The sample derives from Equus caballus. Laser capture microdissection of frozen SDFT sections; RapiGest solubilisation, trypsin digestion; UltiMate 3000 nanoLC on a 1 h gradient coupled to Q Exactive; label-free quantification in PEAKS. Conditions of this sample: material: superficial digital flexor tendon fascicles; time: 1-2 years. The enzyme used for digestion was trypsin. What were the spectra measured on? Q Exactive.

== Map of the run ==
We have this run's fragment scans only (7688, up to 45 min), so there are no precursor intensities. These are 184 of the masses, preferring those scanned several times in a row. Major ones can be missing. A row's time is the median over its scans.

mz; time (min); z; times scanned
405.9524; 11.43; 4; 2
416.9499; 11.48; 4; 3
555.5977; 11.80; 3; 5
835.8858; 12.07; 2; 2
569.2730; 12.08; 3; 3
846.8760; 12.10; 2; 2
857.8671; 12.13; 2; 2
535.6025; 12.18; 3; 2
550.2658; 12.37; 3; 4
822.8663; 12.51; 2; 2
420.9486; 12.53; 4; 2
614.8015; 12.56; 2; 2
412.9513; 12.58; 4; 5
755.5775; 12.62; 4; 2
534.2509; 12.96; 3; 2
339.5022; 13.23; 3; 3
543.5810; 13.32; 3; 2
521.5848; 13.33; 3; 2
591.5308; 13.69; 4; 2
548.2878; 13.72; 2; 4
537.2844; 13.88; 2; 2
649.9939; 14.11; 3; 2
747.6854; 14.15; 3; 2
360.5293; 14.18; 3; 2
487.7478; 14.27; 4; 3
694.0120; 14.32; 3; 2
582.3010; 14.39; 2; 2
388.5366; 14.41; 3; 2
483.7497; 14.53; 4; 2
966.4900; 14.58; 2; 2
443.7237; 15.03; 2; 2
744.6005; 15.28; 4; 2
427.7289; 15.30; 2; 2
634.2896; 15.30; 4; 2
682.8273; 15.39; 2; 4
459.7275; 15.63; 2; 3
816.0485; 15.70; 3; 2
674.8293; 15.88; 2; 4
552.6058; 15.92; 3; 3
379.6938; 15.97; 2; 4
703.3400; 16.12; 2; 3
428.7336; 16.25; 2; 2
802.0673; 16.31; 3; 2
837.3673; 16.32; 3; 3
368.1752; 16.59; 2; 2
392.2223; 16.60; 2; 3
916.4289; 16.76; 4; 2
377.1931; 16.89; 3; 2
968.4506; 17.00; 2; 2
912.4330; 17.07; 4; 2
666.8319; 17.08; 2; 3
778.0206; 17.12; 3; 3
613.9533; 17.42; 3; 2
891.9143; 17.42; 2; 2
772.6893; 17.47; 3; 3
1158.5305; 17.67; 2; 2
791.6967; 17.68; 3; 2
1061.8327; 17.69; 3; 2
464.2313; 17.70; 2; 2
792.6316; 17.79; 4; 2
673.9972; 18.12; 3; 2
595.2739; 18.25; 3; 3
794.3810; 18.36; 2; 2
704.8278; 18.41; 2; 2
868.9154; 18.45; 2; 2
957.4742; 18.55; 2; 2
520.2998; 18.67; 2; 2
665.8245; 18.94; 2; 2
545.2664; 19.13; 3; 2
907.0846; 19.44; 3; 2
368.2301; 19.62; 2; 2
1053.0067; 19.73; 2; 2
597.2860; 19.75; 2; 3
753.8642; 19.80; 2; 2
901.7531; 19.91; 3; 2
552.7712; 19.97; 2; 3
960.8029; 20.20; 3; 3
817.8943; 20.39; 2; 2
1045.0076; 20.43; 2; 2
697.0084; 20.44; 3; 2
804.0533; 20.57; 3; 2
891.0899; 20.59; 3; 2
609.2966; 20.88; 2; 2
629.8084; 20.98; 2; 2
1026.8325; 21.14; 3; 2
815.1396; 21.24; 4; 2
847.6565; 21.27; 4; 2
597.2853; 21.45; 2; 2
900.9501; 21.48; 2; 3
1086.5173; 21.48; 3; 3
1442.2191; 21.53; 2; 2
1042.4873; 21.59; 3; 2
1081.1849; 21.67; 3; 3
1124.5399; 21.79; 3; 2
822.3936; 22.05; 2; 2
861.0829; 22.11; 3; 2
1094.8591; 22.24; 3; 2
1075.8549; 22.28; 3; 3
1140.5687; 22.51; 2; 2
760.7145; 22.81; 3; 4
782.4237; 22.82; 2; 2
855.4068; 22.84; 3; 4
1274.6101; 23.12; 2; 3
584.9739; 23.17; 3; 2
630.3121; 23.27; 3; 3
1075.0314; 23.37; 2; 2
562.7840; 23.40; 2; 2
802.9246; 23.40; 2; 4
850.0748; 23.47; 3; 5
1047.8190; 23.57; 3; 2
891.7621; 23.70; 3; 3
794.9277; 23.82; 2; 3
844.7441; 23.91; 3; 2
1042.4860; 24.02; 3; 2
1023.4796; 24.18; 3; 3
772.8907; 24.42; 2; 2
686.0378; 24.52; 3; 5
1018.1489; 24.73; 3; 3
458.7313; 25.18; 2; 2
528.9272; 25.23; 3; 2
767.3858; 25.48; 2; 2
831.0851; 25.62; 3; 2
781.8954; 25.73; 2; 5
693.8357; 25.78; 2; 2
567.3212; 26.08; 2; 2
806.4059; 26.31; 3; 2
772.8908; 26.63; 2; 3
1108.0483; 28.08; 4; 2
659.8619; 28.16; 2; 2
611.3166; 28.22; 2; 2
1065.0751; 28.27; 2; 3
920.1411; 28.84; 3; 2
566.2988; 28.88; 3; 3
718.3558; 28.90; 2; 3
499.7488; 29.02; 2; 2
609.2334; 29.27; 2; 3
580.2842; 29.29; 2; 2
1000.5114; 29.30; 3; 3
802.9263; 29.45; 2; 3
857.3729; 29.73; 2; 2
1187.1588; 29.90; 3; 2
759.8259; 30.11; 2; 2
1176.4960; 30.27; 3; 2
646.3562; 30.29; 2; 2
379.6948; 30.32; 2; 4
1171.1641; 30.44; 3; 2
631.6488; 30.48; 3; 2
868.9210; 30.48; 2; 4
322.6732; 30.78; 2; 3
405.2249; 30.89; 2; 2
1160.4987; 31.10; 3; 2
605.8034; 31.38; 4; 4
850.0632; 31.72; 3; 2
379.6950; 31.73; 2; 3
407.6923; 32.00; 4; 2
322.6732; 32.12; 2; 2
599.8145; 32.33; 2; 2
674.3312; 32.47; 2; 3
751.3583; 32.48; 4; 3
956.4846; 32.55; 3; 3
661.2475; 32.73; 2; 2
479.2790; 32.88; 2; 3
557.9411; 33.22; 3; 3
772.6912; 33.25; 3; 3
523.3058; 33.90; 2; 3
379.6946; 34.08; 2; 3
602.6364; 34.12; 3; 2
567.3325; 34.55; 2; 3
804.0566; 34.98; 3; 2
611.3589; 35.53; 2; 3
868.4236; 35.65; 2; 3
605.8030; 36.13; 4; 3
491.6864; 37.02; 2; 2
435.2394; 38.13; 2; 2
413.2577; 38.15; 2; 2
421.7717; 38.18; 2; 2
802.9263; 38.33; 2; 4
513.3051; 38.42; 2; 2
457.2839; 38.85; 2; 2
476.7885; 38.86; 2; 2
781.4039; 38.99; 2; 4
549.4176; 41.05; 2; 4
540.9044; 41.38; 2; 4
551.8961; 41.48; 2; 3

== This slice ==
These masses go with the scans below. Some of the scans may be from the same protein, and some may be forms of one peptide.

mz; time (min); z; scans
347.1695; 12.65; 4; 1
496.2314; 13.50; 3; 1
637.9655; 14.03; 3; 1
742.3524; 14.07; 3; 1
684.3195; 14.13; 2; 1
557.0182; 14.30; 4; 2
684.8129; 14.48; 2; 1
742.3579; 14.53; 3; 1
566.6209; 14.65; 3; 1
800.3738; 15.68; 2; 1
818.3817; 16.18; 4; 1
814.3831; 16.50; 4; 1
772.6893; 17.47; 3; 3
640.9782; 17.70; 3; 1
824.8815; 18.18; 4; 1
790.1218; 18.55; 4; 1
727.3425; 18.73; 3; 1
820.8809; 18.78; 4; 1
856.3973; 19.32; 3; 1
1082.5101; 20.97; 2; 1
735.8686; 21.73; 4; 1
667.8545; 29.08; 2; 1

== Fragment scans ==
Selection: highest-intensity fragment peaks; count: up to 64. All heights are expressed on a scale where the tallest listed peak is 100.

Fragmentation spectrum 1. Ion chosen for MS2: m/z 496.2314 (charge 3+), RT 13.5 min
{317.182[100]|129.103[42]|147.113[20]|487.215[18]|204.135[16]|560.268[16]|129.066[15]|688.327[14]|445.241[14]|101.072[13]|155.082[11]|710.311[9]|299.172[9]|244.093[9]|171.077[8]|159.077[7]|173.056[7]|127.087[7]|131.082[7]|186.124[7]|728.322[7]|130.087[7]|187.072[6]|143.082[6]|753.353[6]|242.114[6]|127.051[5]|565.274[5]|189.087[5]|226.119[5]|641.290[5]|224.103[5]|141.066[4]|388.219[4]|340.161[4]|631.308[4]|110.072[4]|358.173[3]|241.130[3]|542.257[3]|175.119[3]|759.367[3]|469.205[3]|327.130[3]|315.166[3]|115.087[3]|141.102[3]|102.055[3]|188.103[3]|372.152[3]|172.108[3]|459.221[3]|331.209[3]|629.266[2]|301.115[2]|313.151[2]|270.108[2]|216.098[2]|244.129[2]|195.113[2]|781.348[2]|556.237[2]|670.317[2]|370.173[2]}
Peak annotations: 147.113 y(1) +K | 204.135 y(2) +G | 317.182 y(3) +P(ox) | 388.219 y(4) +A | 445.241 y(5) +G | 560.268 y(6) +D | 631.308 y(7) +A | 688.327 y(8) +G | 759.367 y(9) +A | 173.056 b(2) +GD | 358.173 b(4) +KG | 487.215 b(5) +E | 641.290 b(7) +PG | 728.322 b(8) +S | 129.103 y(1)-H2O | 130.087 y(1)-NH3 | 186.124 y(2)-H2O | 299.172 y(3)-H2O | 542.257 y(6)-H2O | 670.317 y(8)-H2O | 340.161 b(4)-H2O | 171.077 b(4)-NH3^2 | 469.205 b(5)-H2O | 710.311 b(8)-H2O | 781.348 b(9)-H2O | 459.221 a(5) | 101.072 int(AG-CO) | 127.087 int(PG-CO) | 129.066 int(AG) | 131.082 int(SA-CO) | 141.066 int(SA-H2O) | 155.082 int(PG) | 159.077 int(SA) | 187.072 int(GE) | 216.098 int(GSA) | 224.103 int(PGS-H2O) | 242.114 int(PGS) | 244.093 int(GAD) | 244.129 int(DK) | 301.115 int(GADG) | 313.151 int(PGSA) | 315.166 int(KGE) | 370.173 int(PGSAG) | 102.055 Imm-E
Peptide matches: {"GDKGEPGSAGADGAP(ox)GK": "probable, 90%"}

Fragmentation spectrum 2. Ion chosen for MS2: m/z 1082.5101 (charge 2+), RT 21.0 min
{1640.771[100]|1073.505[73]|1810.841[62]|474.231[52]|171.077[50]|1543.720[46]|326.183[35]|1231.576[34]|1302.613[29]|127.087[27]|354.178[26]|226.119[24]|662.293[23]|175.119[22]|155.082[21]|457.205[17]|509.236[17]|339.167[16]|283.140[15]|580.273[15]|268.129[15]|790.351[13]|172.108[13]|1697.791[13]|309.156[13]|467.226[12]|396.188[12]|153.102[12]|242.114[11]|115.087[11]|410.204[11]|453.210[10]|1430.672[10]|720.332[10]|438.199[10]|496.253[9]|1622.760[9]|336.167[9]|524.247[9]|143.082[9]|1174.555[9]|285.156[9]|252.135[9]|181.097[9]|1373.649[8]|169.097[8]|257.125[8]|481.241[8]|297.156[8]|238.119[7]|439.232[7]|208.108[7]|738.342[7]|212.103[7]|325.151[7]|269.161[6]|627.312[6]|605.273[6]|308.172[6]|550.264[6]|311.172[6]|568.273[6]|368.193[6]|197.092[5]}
Peak annotations: 175.119 y(1) +R | 474.231 y(4) +P(ox)GE | 605.273 y(5) +M | 662.293 y(6) +G | 790.351 y(7) +Q | 1073.505 y(10) +P(ox)GL | 1174.555 y(11) +T | 1231.576 y(12) +G | 1302.613 y(13) +A | 1373.649 y(14) +A | 1430.672 y(15) +G | 1543.720 y(16) +P(ox) | 1640.771 y(17) +P | 1697.791 y(18) +G | 1810.841 y(19) +P(ox) | 155.082 b(2) +GP | 226.119 b(3) +A | 283.140 b(4) +G | 354.178 b(5) +A | 467.226 b(6) +P(ox) | 524.247 b(7) +G | 457.205 y(4)-NH3 | 1622.760 y(17)-H2O | 208.108 b(3)-H2O | 336.167 b(5)-H2O | 127.087 a(2) | 326.183 a(5) | 439.232 a(6) | 496.253 a(7) | 115.087 int(AA-CO) | 143.082 int(AA) | 169.097 int(PA) | 171.077 int(P(ox)G) | 242.114 int(GAP(ox)) | 257.125 int(GAAG) | 268.129 int(P(ox)GP) | 297.156 int(PAGA) | 325.151 int(GPP(ox)G) | 339.167 int(AP(ox)GP) | 410.204 int(PAGAP(ox)) | 438.199 int(P(ox)GPP(ox)G) | 509.236 int(P(ox)GPP(ox)GA)
Peptide matches: {"GPAGAP(ox)GPP(ox)GAAGTP(ox)GLQGMP(ox)GER": "likely, 75%"}

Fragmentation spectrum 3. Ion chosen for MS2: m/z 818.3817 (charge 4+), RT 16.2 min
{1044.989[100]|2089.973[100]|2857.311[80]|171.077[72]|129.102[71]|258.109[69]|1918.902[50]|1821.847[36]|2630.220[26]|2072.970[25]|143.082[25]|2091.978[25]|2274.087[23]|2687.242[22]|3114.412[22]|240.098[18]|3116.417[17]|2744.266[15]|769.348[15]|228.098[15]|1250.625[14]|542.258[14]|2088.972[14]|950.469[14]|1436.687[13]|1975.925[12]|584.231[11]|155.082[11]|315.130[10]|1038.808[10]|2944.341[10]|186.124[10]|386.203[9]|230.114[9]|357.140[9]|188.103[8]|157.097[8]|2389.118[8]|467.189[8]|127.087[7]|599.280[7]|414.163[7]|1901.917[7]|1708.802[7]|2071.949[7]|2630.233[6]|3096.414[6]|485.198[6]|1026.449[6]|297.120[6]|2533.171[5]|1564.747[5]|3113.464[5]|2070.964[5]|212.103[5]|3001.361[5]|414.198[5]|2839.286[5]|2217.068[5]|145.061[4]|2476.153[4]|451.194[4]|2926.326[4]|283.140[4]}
Peak annotations: 950.469 y(10) | 1250.625 y(13) +SGR | 1436.687 y(15) +GE | 1564.747 y(16) +Q | 1708.802 y(18) +GS | 1821.847 y(19) +P(ox) | 1918.902 y(20) +P | 1975.925 y(21) +G | 2088.972 y(22) +P(ox) | 1044.989 y(22)^2 | 2217.068 y(23) +K | 2274.087 y(24) +G | 2389.118 y(25) +D | 2476.153 y(26) +S | 2533.171 y(27) +G | 2630.220 y(28) +P | 2687.242 y(29) +G | 2744.266 y(30) +G | 2857.311 y(31) +P(ox) | 2944.341 y(32) +S | 3001.361 y(33) +G | 3114.412 y(34) +P(ox) | 1038.808 y(34)^3 | 157.097 b(2) +GV | 414.198 b(5) +P(ox)GS | 3096.414 b(35) | 2070.964 y(22)-H2O | 2071.949 y(22)-NH3 | 2839.286 y(31)-H2O | 2926.326 y(32)-H2O | 129.102 a(2) | 386.203 a(5) | 127.087 int(GP-CO) | 143.082 int(P(ox)G-CO) | 145.061 int(GS) | 155.082 int(GP) | 171.077 int(P(ox)G) | 186.124 int(GK) | 212.103 int(GGP) | 228.098 int(P(ox)GG) | 240.098 int(P(ox)GS-H2O) | 258.109 int(P(ox)GS) | 297.120 int(QGE-H2O) | 315.130 int(QGE) | 357.140 int(PGSD) | 414.163 int(PGSDG) | 485.198 int(P(ox)GSP(ox)GG) | 542.258 int(PGSDGK)
Peptide matches: {"GVP(ox)GSP(ox)GGPGSDGKP(ox)GPP(ox)GSQGESGRP(ox)GPP(ox)GPSGPR": "possible, 60%"}

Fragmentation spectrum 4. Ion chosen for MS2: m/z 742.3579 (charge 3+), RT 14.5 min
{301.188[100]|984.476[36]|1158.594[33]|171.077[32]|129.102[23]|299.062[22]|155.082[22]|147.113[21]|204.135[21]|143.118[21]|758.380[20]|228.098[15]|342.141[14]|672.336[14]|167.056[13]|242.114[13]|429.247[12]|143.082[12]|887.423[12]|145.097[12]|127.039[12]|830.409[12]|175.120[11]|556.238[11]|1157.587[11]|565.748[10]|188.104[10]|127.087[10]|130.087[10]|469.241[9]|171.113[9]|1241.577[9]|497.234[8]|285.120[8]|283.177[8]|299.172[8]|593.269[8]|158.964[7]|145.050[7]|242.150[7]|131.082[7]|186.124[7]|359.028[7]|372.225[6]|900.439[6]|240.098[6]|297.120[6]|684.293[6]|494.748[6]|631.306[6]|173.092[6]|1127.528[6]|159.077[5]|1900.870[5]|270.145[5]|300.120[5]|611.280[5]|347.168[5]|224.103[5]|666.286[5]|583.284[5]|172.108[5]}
Peak annotations: none made
Peptide matches: no reliable match

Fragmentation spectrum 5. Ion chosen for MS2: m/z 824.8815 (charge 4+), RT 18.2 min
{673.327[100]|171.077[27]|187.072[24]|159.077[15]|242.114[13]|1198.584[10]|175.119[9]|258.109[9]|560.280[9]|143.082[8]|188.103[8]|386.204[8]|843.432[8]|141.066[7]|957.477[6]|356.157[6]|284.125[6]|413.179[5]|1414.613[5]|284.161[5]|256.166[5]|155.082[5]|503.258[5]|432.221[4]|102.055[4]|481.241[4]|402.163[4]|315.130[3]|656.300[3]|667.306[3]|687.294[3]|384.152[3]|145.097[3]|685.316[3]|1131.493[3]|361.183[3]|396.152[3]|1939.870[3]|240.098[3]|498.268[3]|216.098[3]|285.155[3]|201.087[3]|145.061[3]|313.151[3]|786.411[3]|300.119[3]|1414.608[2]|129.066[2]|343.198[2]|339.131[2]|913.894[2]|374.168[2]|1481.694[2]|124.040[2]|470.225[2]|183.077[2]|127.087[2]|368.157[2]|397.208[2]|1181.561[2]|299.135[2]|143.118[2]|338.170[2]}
Peak annotations: 175.119 y(1) +R | 361.183 y(3) +GE | 432.221 y(4) +A | 503.258 y(5) +A | 560.280 y(6) +G | 673.327 y(7) +P(ox) | 786.411 y(8) +L | 843.432 y(9) +G | 957.477 y(10) +N | 1198.584 y(13) +P(ox)GA | 187.072 b(2) +GE | 258.109 b(3) +A | 315.130 b(4) +G | 402.163 b(5) +S | 685.316 b(8) +P(ox)GI | 656.300 y(7)-NH3 | 1181.561 y(13)-NH3 | 240.098 b(3)-H2O | 384.152 b(5)-H2O | 667.306 b(8)-H2O | 159.077 a(2) | 374.168 a(5) | 129.066 int(AG) | 143.082 int(AA) | 145.061 int(GS) | 171.077 int(P(ox)G) | 183.077 int(EA-H2O) | 201.087 int(EA) | 216.098 int(AGS) | 242.114 int(P(ox)GA) | 284.161 int(P(ox)GI) | 285.155 int(NGL) | 300.119 int(P(ox)GE) | 313.151 int(P(ox)GAA) | 356.157 int(P(ox)GAN) | 386.204 int(AKGE) | 397.208 int(P(ox)GIP(ox)) | 413.179 int(P(ox)GANG) | 102.055 Imm-E
Peptide matches: {"GEAGSP(ox)GIP(ox)GAKGEDGKDGSP(ox)GEP(ox)GANGLP(ox)GAAGER": "possible, 40%"}

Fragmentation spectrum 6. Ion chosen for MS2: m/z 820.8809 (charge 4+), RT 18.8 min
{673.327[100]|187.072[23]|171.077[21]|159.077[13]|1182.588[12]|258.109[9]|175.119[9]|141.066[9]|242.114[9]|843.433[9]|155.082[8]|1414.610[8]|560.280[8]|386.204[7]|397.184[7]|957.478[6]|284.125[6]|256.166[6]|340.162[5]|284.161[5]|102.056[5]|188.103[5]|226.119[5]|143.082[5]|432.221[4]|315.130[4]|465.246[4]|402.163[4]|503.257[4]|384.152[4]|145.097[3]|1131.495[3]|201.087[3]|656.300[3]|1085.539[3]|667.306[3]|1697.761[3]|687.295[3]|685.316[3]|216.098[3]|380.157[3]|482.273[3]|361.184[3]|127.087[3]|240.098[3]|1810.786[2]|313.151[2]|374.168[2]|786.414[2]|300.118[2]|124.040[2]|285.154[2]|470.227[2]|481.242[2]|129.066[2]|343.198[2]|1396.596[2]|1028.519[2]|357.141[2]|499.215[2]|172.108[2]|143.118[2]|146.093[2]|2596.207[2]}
Peak annotations: 175.119 y(1) +R | 361.184 y(3) +GE | 432.221 y(4) +A | 503.257 y(5) +A | 560.280 y(6) +G | 673.327 y(7) +P(ox) | 786.414 y(8) +L | 843.433 y(9) +G | 957.478 y(10) +N | 1028.519 y(11) +A | 1085.539 y(12) +G | 1182.588 y(13) +P | 2596.207 y(28) | 187.072 b(2) +GE | 258.109 b(3) +A | 315.130 b(4) +G | 402.163 b(5) +S | 685.316 b(8) +P(ox)GI | 656.300 y(7)-NH3 | 240.098 b(3)-H2O | 384.152 b(5)-H2O | 667.306 b(8)-H2O | 159.077 a(2) | 374.168 a(5) | 127.087 int(PG-CO) | 129.066 int(AG) | 143.082 int(AA) | 155.082 int(PG) | 171.077 int(P(ox)G) | 201.087 int(EA) | 216.098 int(AGS) | 226.119 int(PGA) | 242.114 int(P(ox)GA) | 284.125 int(GEP) | 284.161 int(P(ox)GI) | 285.154 int(NGL) | 300.118 int(P(ox)GE) | 313.151 int(P(ox)GAA) | 340.162 int(PGAN) | 386.204 int(AKGE) | 397.184 int(PGANG) | 499.215 int(P(ox)GAAGE) | 102.056 Imm-E
Peptide matches: {"GEAGSP(ox)GIP(ox)GAKGEDGKDGSP(ox)GEPGANGLP(ox)GAAGER": "unlikely, 35%"}

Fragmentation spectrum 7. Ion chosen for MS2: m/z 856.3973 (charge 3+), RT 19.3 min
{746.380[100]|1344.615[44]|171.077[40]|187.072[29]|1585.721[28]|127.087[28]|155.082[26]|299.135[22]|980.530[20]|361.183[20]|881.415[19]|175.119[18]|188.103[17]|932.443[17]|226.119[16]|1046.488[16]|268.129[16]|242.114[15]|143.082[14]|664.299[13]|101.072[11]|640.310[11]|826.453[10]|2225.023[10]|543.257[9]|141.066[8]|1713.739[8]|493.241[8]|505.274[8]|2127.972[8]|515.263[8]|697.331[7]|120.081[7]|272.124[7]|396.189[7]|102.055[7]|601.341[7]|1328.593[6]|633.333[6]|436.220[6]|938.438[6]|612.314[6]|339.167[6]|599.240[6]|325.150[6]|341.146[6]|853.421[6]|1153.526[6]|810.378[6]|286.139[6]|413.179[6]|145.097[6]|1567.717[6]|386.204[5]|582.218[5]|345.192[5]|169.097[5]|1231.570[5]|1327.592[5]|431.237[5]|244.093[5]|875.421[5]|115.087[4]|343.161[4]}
Peak annotations: none made
Peptide matches: no confident match

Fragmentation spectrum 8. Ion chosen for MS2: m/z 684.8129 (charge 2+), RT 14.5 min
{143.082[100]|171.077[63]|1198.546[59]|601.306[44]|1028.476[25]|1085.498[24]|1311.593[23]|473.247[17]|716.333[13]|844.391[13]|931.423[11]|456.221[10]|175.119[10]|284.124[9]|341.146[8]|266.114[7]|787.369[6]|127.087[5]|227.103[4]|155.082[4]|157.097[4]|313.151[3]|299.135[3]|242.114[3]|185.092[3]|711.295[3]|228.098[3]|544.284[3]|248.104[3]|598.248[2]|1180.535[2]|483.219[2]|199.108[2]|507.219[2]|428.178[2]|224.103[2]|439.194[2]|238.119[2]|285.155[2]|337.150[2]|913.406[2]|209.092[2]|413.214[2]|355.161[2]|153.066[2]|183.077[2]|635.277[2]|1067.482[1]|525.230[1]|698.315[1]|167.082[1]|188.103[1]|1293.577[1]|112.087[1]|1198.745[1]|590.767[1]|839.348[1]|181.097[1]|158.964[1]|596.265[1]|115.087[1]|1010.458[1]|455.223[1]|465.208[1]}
Peak annotations: 175.119 y(1) +R | 716.333 y(7) | 787.369 y(8) +A | 844.391 y(9) +G | 1311.593 y(14) | 525.230 b(6) | 698.315 y(7)-H2O | 1293.577 y(14)-H2O | 507.219 b(6)-H2O | 635.277 b(8)-H2O | 112.087 Imm-R-NH3
Peptide matches: {"GEAGPP(ox)GAPGQDGSR": "unlikely, 20%", "GEAGP(ox)PGAPGQDGSR": "unlikely, 15%"}
The site of the modification is ambiguous.

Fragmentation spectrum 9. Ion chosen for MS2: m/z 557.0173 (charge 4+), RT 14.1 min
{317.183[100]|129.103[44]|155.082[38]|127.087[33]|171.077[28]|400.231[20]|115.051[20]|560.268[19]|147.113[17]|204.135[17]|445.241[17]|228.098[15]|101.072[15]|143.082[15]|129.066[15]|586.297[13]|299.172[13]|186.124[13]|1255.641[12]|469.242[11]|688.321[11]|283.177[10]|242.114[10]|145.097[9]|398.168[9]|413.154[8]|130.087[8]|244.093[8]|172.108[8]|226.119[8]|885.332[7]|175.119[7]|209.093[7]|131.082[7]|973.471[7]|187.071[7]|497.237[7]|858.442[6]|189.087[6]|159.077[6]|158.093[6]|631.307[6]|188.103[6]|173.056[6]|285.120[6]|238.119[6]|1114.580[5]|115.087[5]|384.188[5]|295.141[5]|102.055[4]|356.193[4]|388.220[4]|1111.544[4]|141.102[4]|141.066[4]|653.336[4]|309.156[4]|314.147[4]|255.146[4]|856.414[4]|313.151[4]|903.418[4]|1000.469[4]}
Peak annotations: 147.113 y(1) +K | 204.135 y(2) +G | 317.183 y(3) +P(ox) | 388.220 y(4) +A | 445.241 y(5) +G | 560.268 y(6) +D | 631.307 y(7) +A | 688.321 y(8) +G | 903.418 y(11) +GSA | 1000.469 y(12) +P | 115.051 b(2) +GG | 228.098 b(3) +P(ox) | 285.120 b(4) +G | 129.103 y(1)-H2O | 130.087 y(1)-NH3 | 186.124 y(2)-H2O | 299.172 y(3)-H2O | 242.114 int(PGS) | 244.093 int(GAD) | 313.151 int(PGSA) | 398.168 int(P(ox)GGP(ox)G) | 497.237 int(P(ox)GGP(ox)GV) | 102.055 Imm-E
Peptide matches: {"GGP(ox)GGP(ox)GVKGDKGEPGSAGADGAP(ox)GK": "possible, 45%", "GGP(ox)GGPGVKGDKGEP(ox)GSAGADGAP(ox)GK": "unlikely, 25%"}
The site of the modification is ambiguous.

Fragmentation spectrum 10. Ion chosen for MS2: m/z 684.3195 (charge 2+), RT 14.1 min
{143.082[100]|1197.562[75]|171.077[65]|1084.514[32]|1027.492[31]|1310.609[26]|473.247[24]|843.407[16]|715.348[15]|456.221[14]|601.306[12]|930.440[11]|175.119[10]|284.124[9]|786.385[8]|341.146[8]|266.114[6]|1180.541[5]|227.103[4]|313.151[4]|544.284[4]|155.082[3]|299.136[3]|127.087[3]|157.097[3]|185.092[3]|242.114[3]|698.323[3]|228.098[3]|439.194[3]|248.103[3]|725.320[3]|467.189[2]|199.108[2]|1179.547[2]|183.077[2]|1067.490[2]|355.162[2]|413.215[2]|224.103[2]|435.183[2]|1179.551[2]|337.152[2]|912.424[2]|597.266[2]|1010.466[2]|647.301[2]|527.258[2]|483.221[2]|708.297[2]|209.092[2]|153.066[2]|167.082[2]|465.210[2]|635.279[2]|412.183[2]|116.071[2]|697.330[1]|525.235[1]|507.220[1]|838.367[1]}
Peak annotations: 175.119 y(1) +R | 473.247 y(4) +P(ox)GQ | 544.284 y(5) +A | 601.306 y(6) +G | 715.348 y(7) +N | 786.385 y(8) +A | 843.407 y(9) +G | 930.440 y(10) +S | 1027.492 y(11) +P | 1084.514 y(12) +G | 1197.562 y(13) +P(ox) | 1310.609 y(14) +P(ox) | 171.077 b(2) +GP(ox) | 284.124 b(3) +P(ox) | 341.146 b(4) +G | 525.235 b(6) +PS | 456.221 y(4)-NH3 | 527.258 y(5)-NH3 | 698.323 y(7)-NH3 | 912.424 y(10)-H2O | 1010.466 y(11)-NH3 | 1067.490 y(12)-NH3 | 1179.551 y(13)-H2O | 1180.541 y(13)-NH3 | 647.301 y(14)-NH3^2 | 153.066 b(2)-H2O | 266.114 b(3)-H2O | 507.220 b(6)-H2O | 635.279 b(8)-H2O | 143.082 a(2) | 313.151 a(4) | 127.087 int(GP-CO) | 155.082 int(GP) | 157.097 int(PS-CO) | 167.082 int(PS-H2O) | 185.092 int(PS) | 199.108 int(P(ox)P(ox)-CO) | 224.103 int(GPS-H2O) | 227.103 int(P(ox)P(ox)) | 242.114 int(GPS) | 299.136 int(P(ox)GQ) | 355.162 int(P(ox)GPS) | 412.183 int(P(ox)GPSG) | 483.221 int(P(ox)GPSGA)
Peptide matches: {"GP(ox)P(ox)GPSGANGAP(ox)GQR": "likely, 75%"}

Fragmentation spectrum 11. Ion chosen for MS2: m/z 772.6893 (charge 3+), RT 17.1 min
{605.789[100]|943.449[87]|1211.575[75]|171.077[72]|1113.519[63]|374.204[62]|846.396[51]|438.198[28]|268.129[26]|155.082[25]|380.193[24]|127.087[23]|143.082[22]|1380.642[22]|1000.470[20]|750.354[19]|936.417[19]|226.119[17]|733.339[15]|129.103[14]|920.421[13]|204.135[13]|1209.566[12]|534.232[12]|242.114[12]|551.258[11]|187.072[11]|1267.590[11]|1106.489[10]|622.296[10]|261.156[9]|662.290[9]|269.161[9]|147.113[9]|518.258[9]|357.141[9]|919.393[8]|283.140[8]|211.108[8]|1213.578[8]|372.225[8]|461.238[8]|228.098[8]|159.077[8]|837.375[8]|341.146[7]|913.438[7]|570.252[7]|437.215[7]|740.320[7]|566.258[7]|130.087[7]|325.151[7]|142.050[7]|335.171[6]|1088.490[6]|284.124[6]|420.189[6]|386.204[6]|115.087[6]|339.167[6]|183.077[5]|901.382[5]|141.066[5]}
Peak annotations: 147.113 y(1) +K | 204.135 y(2) +G | 261.156 y(3) +G | 374.204 y(4) +P(ox) | 461.238 y(5) +S | 518.258 y(6) +G | 846.396 y(10) | 943.449 y(11) +P | 1000.470 y(12) +G | 1113.519 y(13) +P(ox) | 605.789 y(14)^2 +P | 1267.590 y(15) +G | 1380.642 y(16) +P(ox) | 187.072 b(2) +GE | 284.124 b(3) +P | 341.146 b(4) +G | 438.198 b(5) +P | 566.258 b(6) +Q | 936.417 b(11) | 1106.489 b(13) +P(ox)G | 129.103 y(1)-H2O | 130.087 y(1)-NH3 | 420.189 b(5)-H2O | 919.393 b(11)-NH3 | 159.077 a(2) | 127.087 int(PG-CO) | 143.082 int(P(ox)G-CO) | 155.082 int(PG) | 171.077 int(P(ox)G) | 211.108 int(PP(ox)) | 226.119 int(PQ) | 228.098 int(P(ox)GG) | 242.114 int(GAP(ox)) | 268.129 int(P(ox)GP) | 283.140 int(GPQ) | 325.151 int(GPP(ox)G) | 339.167 int(AP(ox)GP) | 380.193 int(PGPQ) | 437.215 int(PGPQG) | 551.258 int(PGPQGN)
Peptide matches: {"GEPGPQGNAGAP(ox)GPP(ox)GPP(ox)GASGSP(ox)GGK": "likely, 75%"}

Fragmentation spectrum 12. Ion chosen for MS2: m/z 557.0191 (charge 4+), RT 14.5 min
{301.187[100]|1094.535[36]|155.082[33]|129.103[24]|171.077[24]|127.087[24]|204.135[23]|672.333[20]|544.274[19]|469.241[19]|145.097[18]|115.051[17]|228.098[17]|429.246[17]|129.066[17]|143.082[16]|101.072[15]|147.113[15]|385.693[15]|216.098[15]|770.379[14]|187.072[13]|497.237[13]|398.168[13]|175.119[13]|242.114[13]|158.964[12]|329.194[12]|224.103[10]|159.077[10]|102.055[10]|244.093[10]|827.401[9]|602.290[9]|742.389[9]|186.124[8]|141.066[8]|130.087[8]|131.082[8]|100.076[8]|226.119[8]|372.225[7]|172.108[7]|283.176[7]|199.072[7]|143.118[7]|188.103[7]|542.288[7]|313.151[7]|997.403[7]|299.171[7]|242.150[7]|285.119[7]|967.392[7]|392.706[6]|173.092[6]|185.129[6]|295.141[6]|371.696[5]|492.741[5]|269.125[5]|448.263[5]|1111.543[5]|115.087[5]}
Peak annotations: 147.113 y(1) +K | 204.135 y(2) +G | 301.187 y(3) +P | 372.225 y(4) +A | 429.246 y(5) +G | 544.274 y(6) +D | 672.333 y(8) +GA | 115.051 b(2) +GG | 228.098 b(3) +P(ox) | 285.119 b(4) +G | 129.103 y(1)-H2O | 130.087 y(1)-NH3 | 186.124 y(2)-H2O | 283.176 y(3)-H2O | 216.098 int(GSA) | 226.119 int(GAP) | 244.093 int(GAD) | 398.168 int(P(ox)GGP(ox)G) | 497.237 int(P(ox)GGP(ox)GV) | 102.055 Imm-E
Peptide matches: {"GGP(ox)GGP(ox)GVKGDKGEP(ox)GSAGADGAPGK": "unlikely, 30%"}

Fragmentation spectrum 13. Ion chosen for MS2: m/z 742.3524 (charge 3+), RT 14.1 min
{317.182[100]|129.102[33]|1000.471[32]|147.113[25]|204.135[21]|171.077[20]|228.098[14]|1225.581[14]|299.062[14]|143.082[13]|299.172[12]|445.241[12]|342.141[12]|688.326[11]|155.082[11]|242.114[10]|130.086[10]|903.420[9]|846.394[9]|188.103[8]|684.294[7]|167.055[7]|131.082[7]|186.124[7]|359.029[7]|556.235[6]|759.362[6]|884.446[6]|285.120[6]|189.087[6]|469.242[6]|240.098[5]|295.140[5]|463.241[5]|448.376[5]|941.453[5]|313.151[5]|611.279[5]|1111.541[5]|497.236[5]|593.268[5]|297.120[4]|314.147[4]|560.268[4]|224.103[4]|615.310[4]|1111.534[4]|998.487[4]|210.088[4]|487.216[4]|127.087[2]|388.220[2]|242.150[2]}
Against scan 1, this peptide measures about 738.36 Da heavier. The peaks in common include that scan's y(1), y(2), y(3), y(4), y(5), y(6), y(8) and y(9). Shifted by that mass: scan 1's b(5) to 1225.581 (b(14) here).
Peak annotations: 147.113 y(1) +K | 204.135 y(2) +G | 317.182 y(3) +P(ox) | 388.220 y(4) +A | 445.241 y(5) +G | 560.268 y(6) +D | 688.326 y(8) +GA | 759.362 y(9) +A | 846.394 y(10) +S | 903.420 y(11) +G | 1000.471 y(12) +P | 228.098 b(3) +GGP(ox) | 285.120 b(4) +G | 342.141 b(5) +G | 611.279 b(8) +P(ox)GV | 1225.581 b(14) | 129.102 y(1)-H2O | 130.086 y(1)-NH3 | 186.124 y(2)-H2O | 299.172 y(3)-H2O | 210.088 b(3)-H2O | 593.268 b(8)-H2O | 314.147 a(5) | 127.087 int(PG-CO) | 143.082 int(GP(ox)-CO) | 155.082 int(PG) | 171.077 int(GP(ox)) | 224.103 int(PGS-H2O) | 242.114 int(PGS) | 313.151 int(PGSA) | 497.236 int(P(ox)GGP(ox)GV)
Peptide matches: {"GGP(ox)GGP(ox)GVKGDKGEPGSAGADGAP(ox)GK": "likely, 70%"}

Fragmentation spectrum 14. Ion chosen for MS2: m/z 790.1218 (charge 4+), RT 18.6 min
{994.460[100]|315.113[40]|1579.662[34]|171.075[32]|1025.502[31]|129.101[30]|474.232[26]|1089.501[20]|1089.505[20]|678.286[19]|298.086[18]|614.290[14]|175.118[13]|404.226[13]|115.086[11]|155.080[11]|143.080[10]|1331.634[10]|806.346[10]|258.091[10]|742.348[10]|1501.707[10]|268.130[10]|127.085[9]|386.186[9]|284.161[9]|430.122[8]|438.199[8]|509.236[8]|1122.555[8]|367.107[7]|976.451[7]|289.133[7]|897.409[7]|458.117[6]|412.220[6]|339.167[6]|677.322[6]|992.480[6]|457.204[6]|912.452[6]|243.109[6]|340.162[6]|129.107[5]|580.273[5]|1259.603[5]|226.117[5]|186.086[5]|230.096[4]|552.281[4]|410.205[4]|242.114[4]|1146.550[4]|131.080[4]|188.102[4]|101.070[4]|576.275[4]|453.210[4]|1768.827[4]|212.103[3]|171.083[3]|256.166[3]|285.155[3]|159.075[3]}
Peak annotations: 175.118 y(1) +R | 474.232 y(4) +P(ox)GE | 678.286 y(6) +GM(ox) | 806.346 y(7) +Q | 976.451 y(9) +GL | 1089.501 y(10) +P(ox) | 186.086 b(3) +GGA | 243.109 b(4) +G | 340.162 b(5) +P | 453.210 b(6) +P(ox) | 1331.634 b(17) | 1501.707 b(19) +P(ox)G | 1768.827 b(22) +P(ox)PG | 457.204 y(4)-NH3 | 614.290 y(6)-CH4SO | 912.452 y(9)-CH4SO | 1025.502 y(10)-CH4SO | 509.236 b(13)-H2O^2 | 742.348 b(19)-H2O^2 | 226.117 int(AGP) | 242.114 int(GAP(ox)) | 268.130 int(GPP(ox)) | 284.161 int(P(ox)GL) | 339.167 int(AGPP(ox)) | 410.205 int(PAGAP(ox)) | 412.220 int(P(ox)GLQ) | 438.199 int(P(ox)GP(ox)PG) | 101.070 Imm-Q
Peptide matches: {"GGAGPP(ox)GPEGGKGPAGAP(ox)GP(ox)PGAAGTP(ox)GLQGM(ox)P(ox)GER": "unlikely, 30%"}

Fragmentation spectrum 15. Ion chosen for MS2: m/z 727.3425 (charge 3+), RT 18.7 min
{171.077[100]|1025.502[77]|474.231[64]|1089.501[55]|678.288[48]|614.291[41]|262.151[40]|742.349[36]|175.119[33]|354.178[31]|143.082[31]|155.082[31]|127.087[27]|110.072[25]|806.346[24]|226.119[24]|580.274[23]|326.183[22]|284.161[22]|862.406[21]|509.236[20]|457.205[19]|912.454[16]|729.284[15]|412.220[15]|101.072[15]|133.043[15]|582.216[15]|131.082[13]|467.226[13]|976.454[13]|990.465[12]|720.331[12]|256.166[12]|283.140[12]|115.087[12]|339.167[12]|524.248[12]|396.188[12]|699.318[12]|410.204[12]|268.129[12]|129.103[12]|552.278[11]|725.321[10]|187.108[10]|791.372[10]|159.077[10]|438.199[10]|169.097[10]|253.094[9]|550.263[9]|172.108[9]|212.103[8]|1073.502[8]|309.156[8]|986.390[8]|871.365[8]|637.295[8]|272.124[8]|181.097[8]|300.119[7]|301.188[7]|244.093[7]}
Peak annotations: 175.119 y(1) +R | 181.097 y(3)^2 +GE | 474.231 y(4) +P(ox) | 678.288 y(6) +GM(ox) | 806.346 y(7) +Q | 976.454 y(9) +GL | 1089.501 y(10) +P(ox) | 155.082 b(2) +GP | 226.119 b(3) +A | 283.140 b(4) +G | 354.178 b(5) +A | 467.226 b(6) +P(ox) | 524.248 b(7) +G | 791.372 b(10) +PP(ox)G | 862.406 b(11) +A | 990.465 b(13) +AG | 457.205 y(4)-NH3 | 614.291 y(6)-CH4SO | 742.349 y(7)-CH4SO | 912.454 y(9)-CH4SO | 1025.502 y(10)-CH4SO | 1073.502 b(14)-H2O | 127.087 a(2) | 326.183 a(5) | 268.129 int(P(ox)GP) | 272.124 int(GTP(ox)) | 284.161 int(P(ox)GL) | 300.119 int(P(ox)GE) | 339.167 int(AP(ox)GP) | 410.204 int(PAGAP(ox)) | 412.220 int(P(ox)GLQ) | 438.199 int(P(ox)GPP(ox)G) | 509.236 int(P(ox)GPP(ox)GA) | 101.072 Imm-Q
Peptide matches: {"GPAGAP(ox)GPP(ox)GAAGTP(ox)GLQGM(ox)P(ox)GER": "possible, 55%", "GPAGAP(ox)GP(ox)PGAAGTP(ox)GLQGM(ox)P(ox)GER": "unlikely, 20%"}
The site of the modification is ambiguous.

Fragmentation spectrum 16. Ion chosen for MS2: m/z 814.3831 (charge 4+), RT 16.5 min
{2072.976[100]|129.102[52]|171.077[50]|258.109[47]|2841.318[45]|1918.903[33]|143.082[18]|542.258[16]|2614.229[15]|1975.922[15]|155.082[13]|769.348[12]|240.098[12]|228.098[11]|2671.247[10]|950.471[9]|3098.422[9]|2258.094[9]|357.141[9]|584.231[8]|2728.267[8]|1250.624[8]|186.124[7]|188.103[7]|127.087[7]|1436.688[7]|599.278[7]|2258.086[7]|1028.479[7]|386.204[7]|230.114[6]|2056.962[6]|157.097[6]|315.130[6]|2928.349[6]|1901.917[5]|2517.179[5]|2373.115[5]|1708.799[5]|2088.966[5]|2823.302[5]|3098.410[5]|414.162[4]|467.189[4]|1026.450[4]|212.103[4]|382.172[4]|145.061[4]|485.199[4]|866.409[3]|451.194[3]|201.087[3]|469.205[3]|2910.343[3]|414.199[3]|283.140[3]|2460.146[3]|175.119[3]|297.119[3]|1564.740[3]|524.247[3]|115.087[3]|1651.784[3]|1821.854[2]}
Peak annotations: 175.119 y(1) +R | 950.471 y(10) | 1250.624 y(13) +SGR | 1436.688 y(15) +GE | 1564.740 y(16) +Q | 1651.784 y(17) +S | 1708.799 y(18) +G | 1821.854 y(19) +P(ox) | 1918.903 y(20) +P | 1975.922 y(21) +G | 2072.976 y(22) +P | 2258.094 y(24) +GK | 2373.115 y(25) +D | 2460.146 y(26) +S | 2517.179 y(27) +G | 2614.229 y(28) +P | 2671.247 y(29) +G | 2728.267 y(30) +G | 2841.318 y(31) +P(ox) | 2928.349 y(32) +S | 3098.422 y(34) +P(ox)G | 157.097 b(2) +GV | 414.199 b(5) +P(ox)GS | 1028.479 y(22)-NH3^2 | 2823.302 y(31)-H2O | 2910.343 y(32)-H2O | 129.102 a(2) | 386.204 a(5) | 127.087 int(GP-CO) | 143.082 int(P(ox)G-CO) | 145.061 int(GS) | 155.082 int(GP) | 171.077 int(P(ox)G) | 186.124 int(GK) | 201.087 int(SP(ox)) | 212.103 int(GGP) | 228.098 int(P(ox)GG) | 240.098 int(P(ox)GS-H2O) | 258.109 int(P(ox)GS) | 297.119 int(QGE-H2O) | 315.130 int(QGE) | 357.141 int(PGSD) | 382.172 int(P(ox)GGPG) | 414.162 int(PGSDG) | 469.205 int(P(ox)GGPGS) | 485.199 int(P(ox)GSP(ox)GG) | 542.258 int(PGSDGK)
Peptide matches: {"GVP(ox)GSP(ox)GGPGSDGKPGPP(ox)GSQGESGRP(ox)GPP(ox)GPSGPR": "possible, 60%"}

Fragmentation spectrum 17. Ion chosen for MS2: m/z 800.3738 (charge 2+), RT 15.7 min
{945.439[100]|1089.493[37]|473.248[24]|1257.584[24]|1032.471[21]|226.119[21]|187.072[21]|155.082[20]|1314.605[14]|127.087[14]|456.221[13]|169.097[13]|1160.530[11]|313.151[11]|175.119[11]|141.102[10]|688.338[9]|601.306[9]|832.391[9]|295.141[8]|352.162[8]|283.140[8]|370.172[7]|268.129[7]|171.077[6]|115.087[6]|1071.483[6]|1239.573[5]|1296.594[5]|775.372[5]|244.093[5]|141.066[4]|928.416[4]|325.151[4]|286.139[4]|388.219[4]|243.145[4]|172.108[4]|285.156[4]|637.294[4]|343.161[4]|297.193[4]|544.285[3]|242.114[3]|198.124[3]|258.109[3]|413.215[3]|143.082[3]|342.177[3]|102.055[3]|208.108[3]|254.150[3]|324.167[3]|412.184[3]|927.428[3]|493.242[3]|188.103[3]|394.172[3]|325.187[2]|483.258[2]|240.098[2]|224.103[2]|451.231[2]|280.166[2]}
Peak annotations: 175.119 y(1) +R | 473.248 y(4) +P(ox)GQ | 544.285 y(5) +A | 601.306 y(6) +G | 688.338 y(7) +S | 775.372 y(8) +S | 832.391 y(9) +G | 945.439 y(10) +P(ox) | 1032.471 y(11) +S | 1089.493 y(12) +G | 1160.530 y(13) +A | 1257.584 y(14) +P | 1314.605 y(15) +G | 187.072 b(2) +GE | 286.139 b(3) +V | 343.161 b(4) +G | 456.221 y(4)-NH3 | 927.428 y(10)-H2O | 928.416 y(10)-NH3 | 1071.483 y(12)-H2O | 1239.573 y(14)-H2O | 1296.594 y(15)-H2O | 268.129 b(3)-H2O | 325.151 b(4)-H2O | 493.242 b(6)-H2O | 637.294 b(8)-H2O | 127.087 int(GP-CO) | 141.102 int(PA-CO) | 143.082 int(P(ox)G-CO) | 155.082 int(GP) | 169.097 int(PA) | 171.077 int(P(ox)G) | 226.119 int(GPA) | 240.098 int(GSP(ox)-H2O) | 242.114 int(GAP(ox)) | 254.150 int(VGP) | 258.109 int(GSP(ox)) | 283.140 int(GPAG) | 313.151 int(PAGS) | 325.187 int(VGPA) | 370.172 int(AP(ox)GQ) | 102.055 Imm-E
Peptide matches: {"GEVGPAGSP(ox)GSSGAP(ox)GQR": "likely, 75%"}

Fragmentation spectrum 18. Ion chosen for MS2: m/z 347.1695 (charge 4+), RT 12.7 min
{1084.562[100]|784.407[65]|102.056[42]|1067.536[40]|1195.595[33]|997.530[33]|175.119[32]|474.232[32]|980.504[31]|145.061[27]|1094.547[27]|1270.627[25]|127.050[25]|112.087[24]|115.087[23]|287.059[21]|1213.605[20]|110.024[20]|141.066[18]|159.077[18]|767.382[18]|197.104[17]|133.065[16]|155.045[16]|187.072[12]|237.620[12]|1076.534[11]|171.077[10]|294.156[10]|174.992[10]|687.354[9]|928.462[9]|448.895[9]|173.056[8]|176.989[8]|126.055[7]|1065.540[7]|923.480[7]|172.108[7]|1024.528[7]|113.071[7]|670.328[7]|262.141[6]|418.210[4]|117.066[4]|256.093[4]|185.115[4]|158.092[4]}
Peak annotations: 175.119 y(1) +R | 474.232 y(4) +P(ox)GE | 237.620 y(4)^2 | 687.354 y(6) +GR | 784.407 y(7) +P | 262.141 y(7)^3 | 997.530 y(9) +GR | 1084.562 y(10) +S | 1213.605 y(11) +E | 1270.627 y(12) +G | 173.056 b(2) +DG | 158.092 y(1)-NH3 | 670.328 y(6)-NH3 | 767.382 y(7)-NH3 | 923.480 y(8)-NH3 | 980.504 y(9)-NH3 | 1067.536 y(10)-NH3 | 1195.595 y(11)-H2O | 155.045 b(2)-H2O | 145.061 a(2) | 159.077 int(GE-CO) | 171.077 int(P(ox)G) | 187.072 int(GE) | 102.056 Imm-E | 112.087 Imm-R-NH3
Peptide matches: {"DGESGRPGRP(ox)GER": "likely, 70%"}

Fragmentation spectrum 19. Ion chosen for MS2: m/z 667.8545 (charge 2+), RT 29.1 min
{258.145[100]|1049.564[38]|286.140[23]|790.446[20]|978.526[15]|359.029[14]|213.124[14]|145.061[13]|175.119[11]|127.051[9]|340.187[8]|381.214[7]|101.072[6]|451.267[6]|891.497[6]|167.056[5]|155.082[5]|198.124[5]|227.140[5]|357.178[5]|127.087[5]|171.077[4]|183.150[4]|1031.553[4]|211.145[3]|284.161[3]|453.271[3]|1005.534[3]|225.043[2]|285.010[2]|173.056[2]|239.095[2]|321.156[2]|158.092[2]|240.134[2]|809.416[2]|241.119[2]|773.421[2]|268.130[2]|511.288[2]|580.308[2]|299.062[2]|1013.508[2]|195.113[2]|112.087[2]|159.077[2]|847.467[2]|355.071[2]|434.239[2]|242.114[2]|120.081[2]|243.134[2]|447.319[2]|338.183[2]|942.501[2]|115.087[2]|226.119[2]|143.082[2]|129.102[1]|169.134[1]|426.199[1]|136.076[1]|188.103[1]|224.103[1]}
Peak annotations: 175.119 y(1) +R | 338.183 y(2) +Y | 451.267 y(3) +L | 580.308 y(4) +E | 790.446 y(6) +PL | 891.497 y(7) +T | 978.526 y(8) +S | 1049.564 y(9) +A | 173.056 b(1) +(cam)-D | 286.140 b(2) +I | 357.178 b(3) +A | 158.092 y(1)-NH3 | 321.156 y(2)-NH3 | 434.239 y(3)-NH3 | 773.421 y(6)-NH3 | 1031.553 y(9)-H2O | 268.130 b(2)-H2O | 426.199 b(4)-H2O | 145.061 a(1) | 258.145 a(2) | 159.077 int(AS) | 183.150 int(PL-CO) | 211.145 int(PL) | 243.134 int(LE) | 340.187 int(PLE) | 453.271 int(PLEL) | 112.087 Imm-R-NH3 | 136.076 Imm-Y
Peptide matches: {"(cam)-DIASTPLELYR": "probable, 85%"}

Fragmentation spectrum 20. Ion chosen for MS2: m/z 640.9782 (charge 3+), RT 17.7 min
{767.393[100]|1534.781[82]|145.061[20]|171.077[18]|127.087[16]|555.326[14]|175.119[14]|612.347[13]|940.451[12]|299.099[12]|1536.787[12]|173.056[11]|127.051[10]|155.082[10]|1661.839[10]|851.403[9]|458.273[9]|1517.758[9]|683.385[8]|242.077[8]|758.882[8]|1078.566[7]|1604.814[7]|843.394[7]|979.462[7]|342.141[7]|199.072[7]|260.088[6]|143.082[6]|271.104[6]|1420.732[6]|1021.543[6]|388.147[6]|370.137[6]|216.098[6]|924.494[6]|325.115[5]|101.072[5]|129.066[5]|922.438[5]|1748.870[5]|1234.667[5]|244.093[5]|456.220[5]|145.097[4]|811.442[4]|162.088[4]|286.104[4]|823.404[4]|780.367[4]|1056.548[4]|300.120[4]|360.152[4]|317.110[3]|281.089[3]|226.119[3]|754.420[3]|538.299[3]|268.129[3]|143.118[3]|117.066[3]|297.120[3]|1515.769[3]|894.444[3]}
Peak annotations: 175.119 y(1) +R | 458.273 y(4) +P(ox)GL | 555.326 y(5) +P | 612.347 y(6) +G | 683.385 y(7) +A | 754.420 y(8) +A | 811.442 y(9) +G | 924.494 y(10) +P(ox) | 1021.543 y(11) +P | 1078.566 y(12) +G | 1234.667 y(13) +R | 1420.732 y(15) +GE | 767.393 y(16)^2 +P(ox) | 1604.814 y(17) +A | 1661.839 y(18) +G | 1748.870 y(19) +S | 173.056 b(2) +GD | 260.088 b(3) +S | 317.110 b(4) +G | 388.147 b(5) +A | 538.299 y(5)-NH3 | 1515.769 y(16)-H2O | 758.882 y(16)-NH3^2 | 242.077 b(3)-H2O | 299.099 b(4)-H2O | 370.137 b(5)-H2O | 145.061 a(2) | 360.152 a(5) | 101.072 int(GA-CO) | 127.087 int(GP-CO) | 129.066 int(GA) | 143.082 int(AA) | 155.082 int(GP) | 171.077 int(P(ox)G) | 216.098 int(SGA) | 226.119 int(AGP) | 268.129 int(GPP(ox)) | 300.120 int(P(ox)GE) | 456.220 int(P(ox)GER)
Peptide matches: {"GDSGAP(ox)GERGPP(ox)GAAGPP(ox)GLR": "likely, 75%"}

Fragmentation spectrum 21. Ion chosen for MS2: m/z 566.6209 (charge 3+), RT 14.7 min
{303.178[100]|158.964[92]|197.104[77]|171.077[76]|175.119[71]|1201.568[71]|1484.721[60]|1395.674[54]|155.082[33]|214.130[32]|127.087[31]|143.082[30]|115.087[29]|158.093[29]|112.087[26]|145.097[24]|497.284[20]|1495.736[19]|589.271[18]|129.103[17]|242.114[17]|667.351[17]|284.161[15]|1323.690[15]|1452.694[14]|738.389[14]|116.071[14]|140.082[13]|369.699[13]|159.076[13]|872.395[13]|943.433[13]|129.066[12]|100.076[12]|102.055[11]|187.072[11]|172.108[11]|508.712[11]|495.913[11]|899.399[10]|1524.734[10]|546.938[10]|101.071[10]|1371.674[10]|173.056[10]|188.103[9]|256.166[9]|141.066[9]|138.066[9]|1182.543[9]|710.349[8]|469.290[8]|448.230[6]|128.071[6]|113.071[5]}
Peak annotations: 175.119 y(1) +R | 303.178 y(3) +GA | 589.271 y(6) +GND | 1201.568 y(13) | 1371.674 y(15) +GL | 1484.721 y(16) +P(ox) | 214.130 b(2) +GR | 497.284 b(5) +P(ox)GL | 667.351 b(7) +P(ox)G | 738.389 b(8) +A | 369.699 b(8)^2 | 1395.674 b(15) | 1452.694 b(16) +G | 158.093 y(1)-NH3 | 872.395 y(9)-NH3 | 943.433 y(10)-NH3 | 197.104 b(2)-NH3 | 469.290 a(5) | 101.071 int(GA-CO) | 115.087 int(AA-CO) | 129.066 int(GA) | 143.082 int(AA) | 171.077 int(P(ox)G) | 173.056 int(DG) | 242.114 int(P(ox)GA) | 284.161 int(P(ox)GL) | 112.087 Imm-R-NH3
Peptide matches: {"GRP(ox)GLP(ox)GAAGSRGNDGAR": "likely, 75%"}

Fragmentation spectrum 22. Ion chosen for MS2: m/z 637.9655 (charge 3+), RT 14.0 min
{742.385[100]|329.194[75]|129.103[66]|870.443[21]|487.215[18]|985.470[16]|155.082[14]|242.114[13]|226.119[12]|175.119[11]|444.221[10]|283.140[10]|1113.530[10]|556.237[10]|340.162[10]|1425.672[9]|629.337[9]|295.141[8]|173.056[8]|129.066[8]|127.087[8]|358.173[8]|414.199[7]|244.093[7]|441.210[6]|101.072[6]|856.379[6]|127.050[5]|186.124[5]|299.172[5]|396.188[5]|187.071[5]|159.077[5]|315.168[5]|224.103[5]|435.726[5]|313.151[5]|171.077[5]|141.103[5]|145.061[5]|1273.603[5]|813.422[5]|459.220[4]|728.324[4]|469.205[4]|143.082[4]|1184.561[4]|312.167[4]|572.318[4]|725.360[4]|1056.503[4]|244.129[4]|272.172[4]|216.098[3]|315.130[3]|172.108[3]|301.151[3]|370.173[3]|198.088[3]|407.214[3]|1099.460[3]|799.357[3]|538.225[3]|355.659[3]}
Compared with scan 1, the neutral mass is about 425.20 Da heavier. The peaks in common include that scan's b(2), b(4), b(5) and b(8). Shifted by that mass: that scan's y(1) to 572.318 (y(5) here), y(2) to 629.337 (y(6) here), y(3) to 742.385 (y(7) here), y(4) to 813.422 (y(8) here), y(5) to 870.443 (y(9) here).
Peak annotations: 175.119 y(1) +R | 272.172 y(2) +P | 329.194 y(3) +G | 444.221 y(4) +D | 572.318 y(5) +K | 629.337 y(6) +G | 742.385 y(7) +P(ox) | 813.422 y(8) +A | 407.214 y(8)^2 | 870.443 y(9) +G | 435.726 y(9)^2 | 985.470 y(10) +D | 1056.503 y(11) +A | 1113.530 y(12) +G | 1184.561 y(13) +A | 1425.672 y(16) +PGS | 173.056 b(2) +GD | 301.151 b(3) +K | 358.173 b(4) +G | 487.215 b(5) +E | 728.324 b(8) +PGS | 799.357 b(9) +A | 856.379 b(10) +G | 1099.460 b(13) +ADG | 312.167 y(3)-NH3 | 725.360 y(7)-NH3 | 283.140 b(3)-H2O | 340.162 b(4)-H2O | 171.077 b(4)-NH3^2 | 469.205 b(5)-H2O | 355.659 b(8)-H2O^2 | 145.061 a(2) | 459.220 a(5) | 101.072 int(AG-CO) | 127.087 int(PG-CO) | 129.066 int(AG) | 155.082 int(PG) | 159.077 int(SA) | 186.124 int(KG) | 187.071 int(GE) | 198.088 int(GSA-H2O) | 216.098 int(GSA) | 224.103 int(PGS-H2O) | 242.114 int(PGS) | 244.093 int(GAD) | 244.129 int(DK) | 299.172 int(P(ox)GK) | 313.151 int(PGSA) | 315.130 int(AGAD) | 315.168 int(KGE) | 370.173 int(PGSAG) | 414.199 int(P(ox)GKD) | 441.210 int(PGSAGA)
Peptide matches: {"GDKGEPGSAGADGAP(ox)GKDGPR": "probable, 90%"}

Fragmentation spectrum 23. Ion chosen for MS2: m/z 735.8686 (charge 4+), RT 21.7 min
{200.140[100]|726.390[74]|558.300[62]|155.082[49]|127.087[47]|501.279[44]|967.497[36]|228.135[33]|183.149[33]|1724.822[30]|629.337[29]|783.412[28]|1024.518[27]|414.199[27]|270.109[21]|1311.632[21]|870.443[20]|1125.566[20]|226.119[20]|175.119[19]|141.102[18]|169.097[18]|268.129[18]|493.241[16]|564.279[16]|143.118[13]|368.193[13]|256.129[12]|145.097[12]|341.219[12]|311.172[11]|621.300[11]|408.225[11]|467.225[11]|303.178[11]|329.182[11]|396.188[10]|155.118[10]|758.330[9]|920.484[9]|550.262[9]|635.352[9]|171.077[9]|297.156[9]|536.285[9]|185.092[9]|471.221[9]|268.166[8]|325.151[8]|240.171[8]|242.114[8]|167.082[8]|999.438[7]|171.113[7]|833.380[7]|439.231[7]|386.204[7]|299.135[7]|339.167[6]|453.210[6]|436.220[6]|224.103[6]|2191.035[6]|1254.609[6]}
Peak annotations: none made
Peptide matches: none found

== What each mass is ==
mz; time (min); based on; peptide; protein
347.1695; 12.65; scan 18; DGESGRPGRP(ox)GER (uncertain); COL3A1, if the peptide is right
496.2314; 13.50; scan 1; GDKGEPGSAGADGAP(ox)GK; COL3A1
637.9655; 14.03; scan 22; GDKGEPGSAGADGAP(ox)GKDGPR; COL3A1
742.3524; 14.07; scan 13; GGP(ox)GGP(ox)GVKGDKGEPGSAGADGAP(ox)GK (uncertain); COL3A1, if the peptide is right
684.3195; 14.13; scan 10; GP(ox)P(ox)GPSGANGAP(ox)GQR (uncertain); COL3A1, if the peptide is right
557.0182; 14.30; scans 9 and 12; GGP(ox)GGP(ox)GVKGDKGEPGSAGADGAP(ox)GK (only a guess); COL3A1, if the peptide is right
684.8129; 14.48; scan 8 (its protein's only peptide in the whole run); GEAGPP(ox)GAPGQDGSR (only a guess); COL21A1, if the peptide is right (rests on one peptide)
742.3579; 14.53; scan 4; no label; -
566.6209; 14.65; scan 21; GRP(ox)GLP(ox)GAAGSRGNDGAR (uncertain); COL3A1, if the peptide is right
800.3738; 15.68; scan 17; GEVGPAGSP(ox)GSSGAP(ox)GQR (uncertain); COL3A1, if the peptide is right
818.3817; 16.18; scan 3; GVP(ox)GSP(ox)GGPGSDGKP(ox)GPP(ox)GSQGESGRP(ox)GPP(ox)GPSGPR (uncertain); COL3A1, if the peptide is right
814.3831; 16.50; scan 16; GVP(ox)GSP(ox)GGPGSDGKPGPP(ox)GSQGESGRP(ox)GPP(ox)GPSGPR (uncertain); COL3A1, if the peptide is right
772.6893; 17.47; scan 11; GEPGPQGNAGAP(ox)GPP(ox)GPP(ox)GASGSP(ox)GGK (uncertain); COL3A1, if the peptide is right
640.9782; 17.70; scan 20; GDSGAP(ox)GERGPP(ox)GAAGPP(ox)GLR (uncertain); COL3A1, if the peptide is right
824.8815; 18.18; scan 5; GEAGSP(ox)GIP(ox)GAKGEDGKDGSP(ox)GEP(ox)GANGLP(ox)GAAGER (only a guess); COL3A1, if the peptide is right
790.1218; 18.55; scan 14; GGAGPP(ox)GPEGGKGPAGAP(ox)GP(ox)PGAAGTP(ox)GLQGM(ox)P(ox)GER (only a guess); COL3A1, if the peptide is right
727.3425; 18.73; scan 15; GPAGAP(ox)GPP(ox)GAAGTP(ox)GLQGM(ox)P(ox)GER (uncertain); COL3A1, if the peptide is right
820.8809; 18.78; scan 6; GEAGSP(ox)GIP(ox)GAKGEDGKDGSP(ox)GEPGANGLP(ox)GAAGER (only a guess); COL3A1, if the peptide is right
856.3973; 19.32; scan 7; no label; -
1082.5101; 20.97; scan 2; GPAGAP(ox)GPP(ox)GAAGTP(ox)GLQGMP(ox)GER (uncertain); COL3A1, if the peptide is right
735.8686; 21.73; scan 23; no label; -
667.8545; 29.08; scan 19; (cam)-DIASTPLELYR; COL6A2

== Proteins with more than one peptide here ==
- Scans 1 and 22: 2 peptides of Collagen type III alpha 1 chain (COL3A1, A0A9L0T3T3). These scans cover residues 738-758 of its 1463 residues. Scans 2, 3, 5, 6, 9, 10, 11, 12, 13, 14, 15, 16, 17, 18, 20 and 21 may belong here too.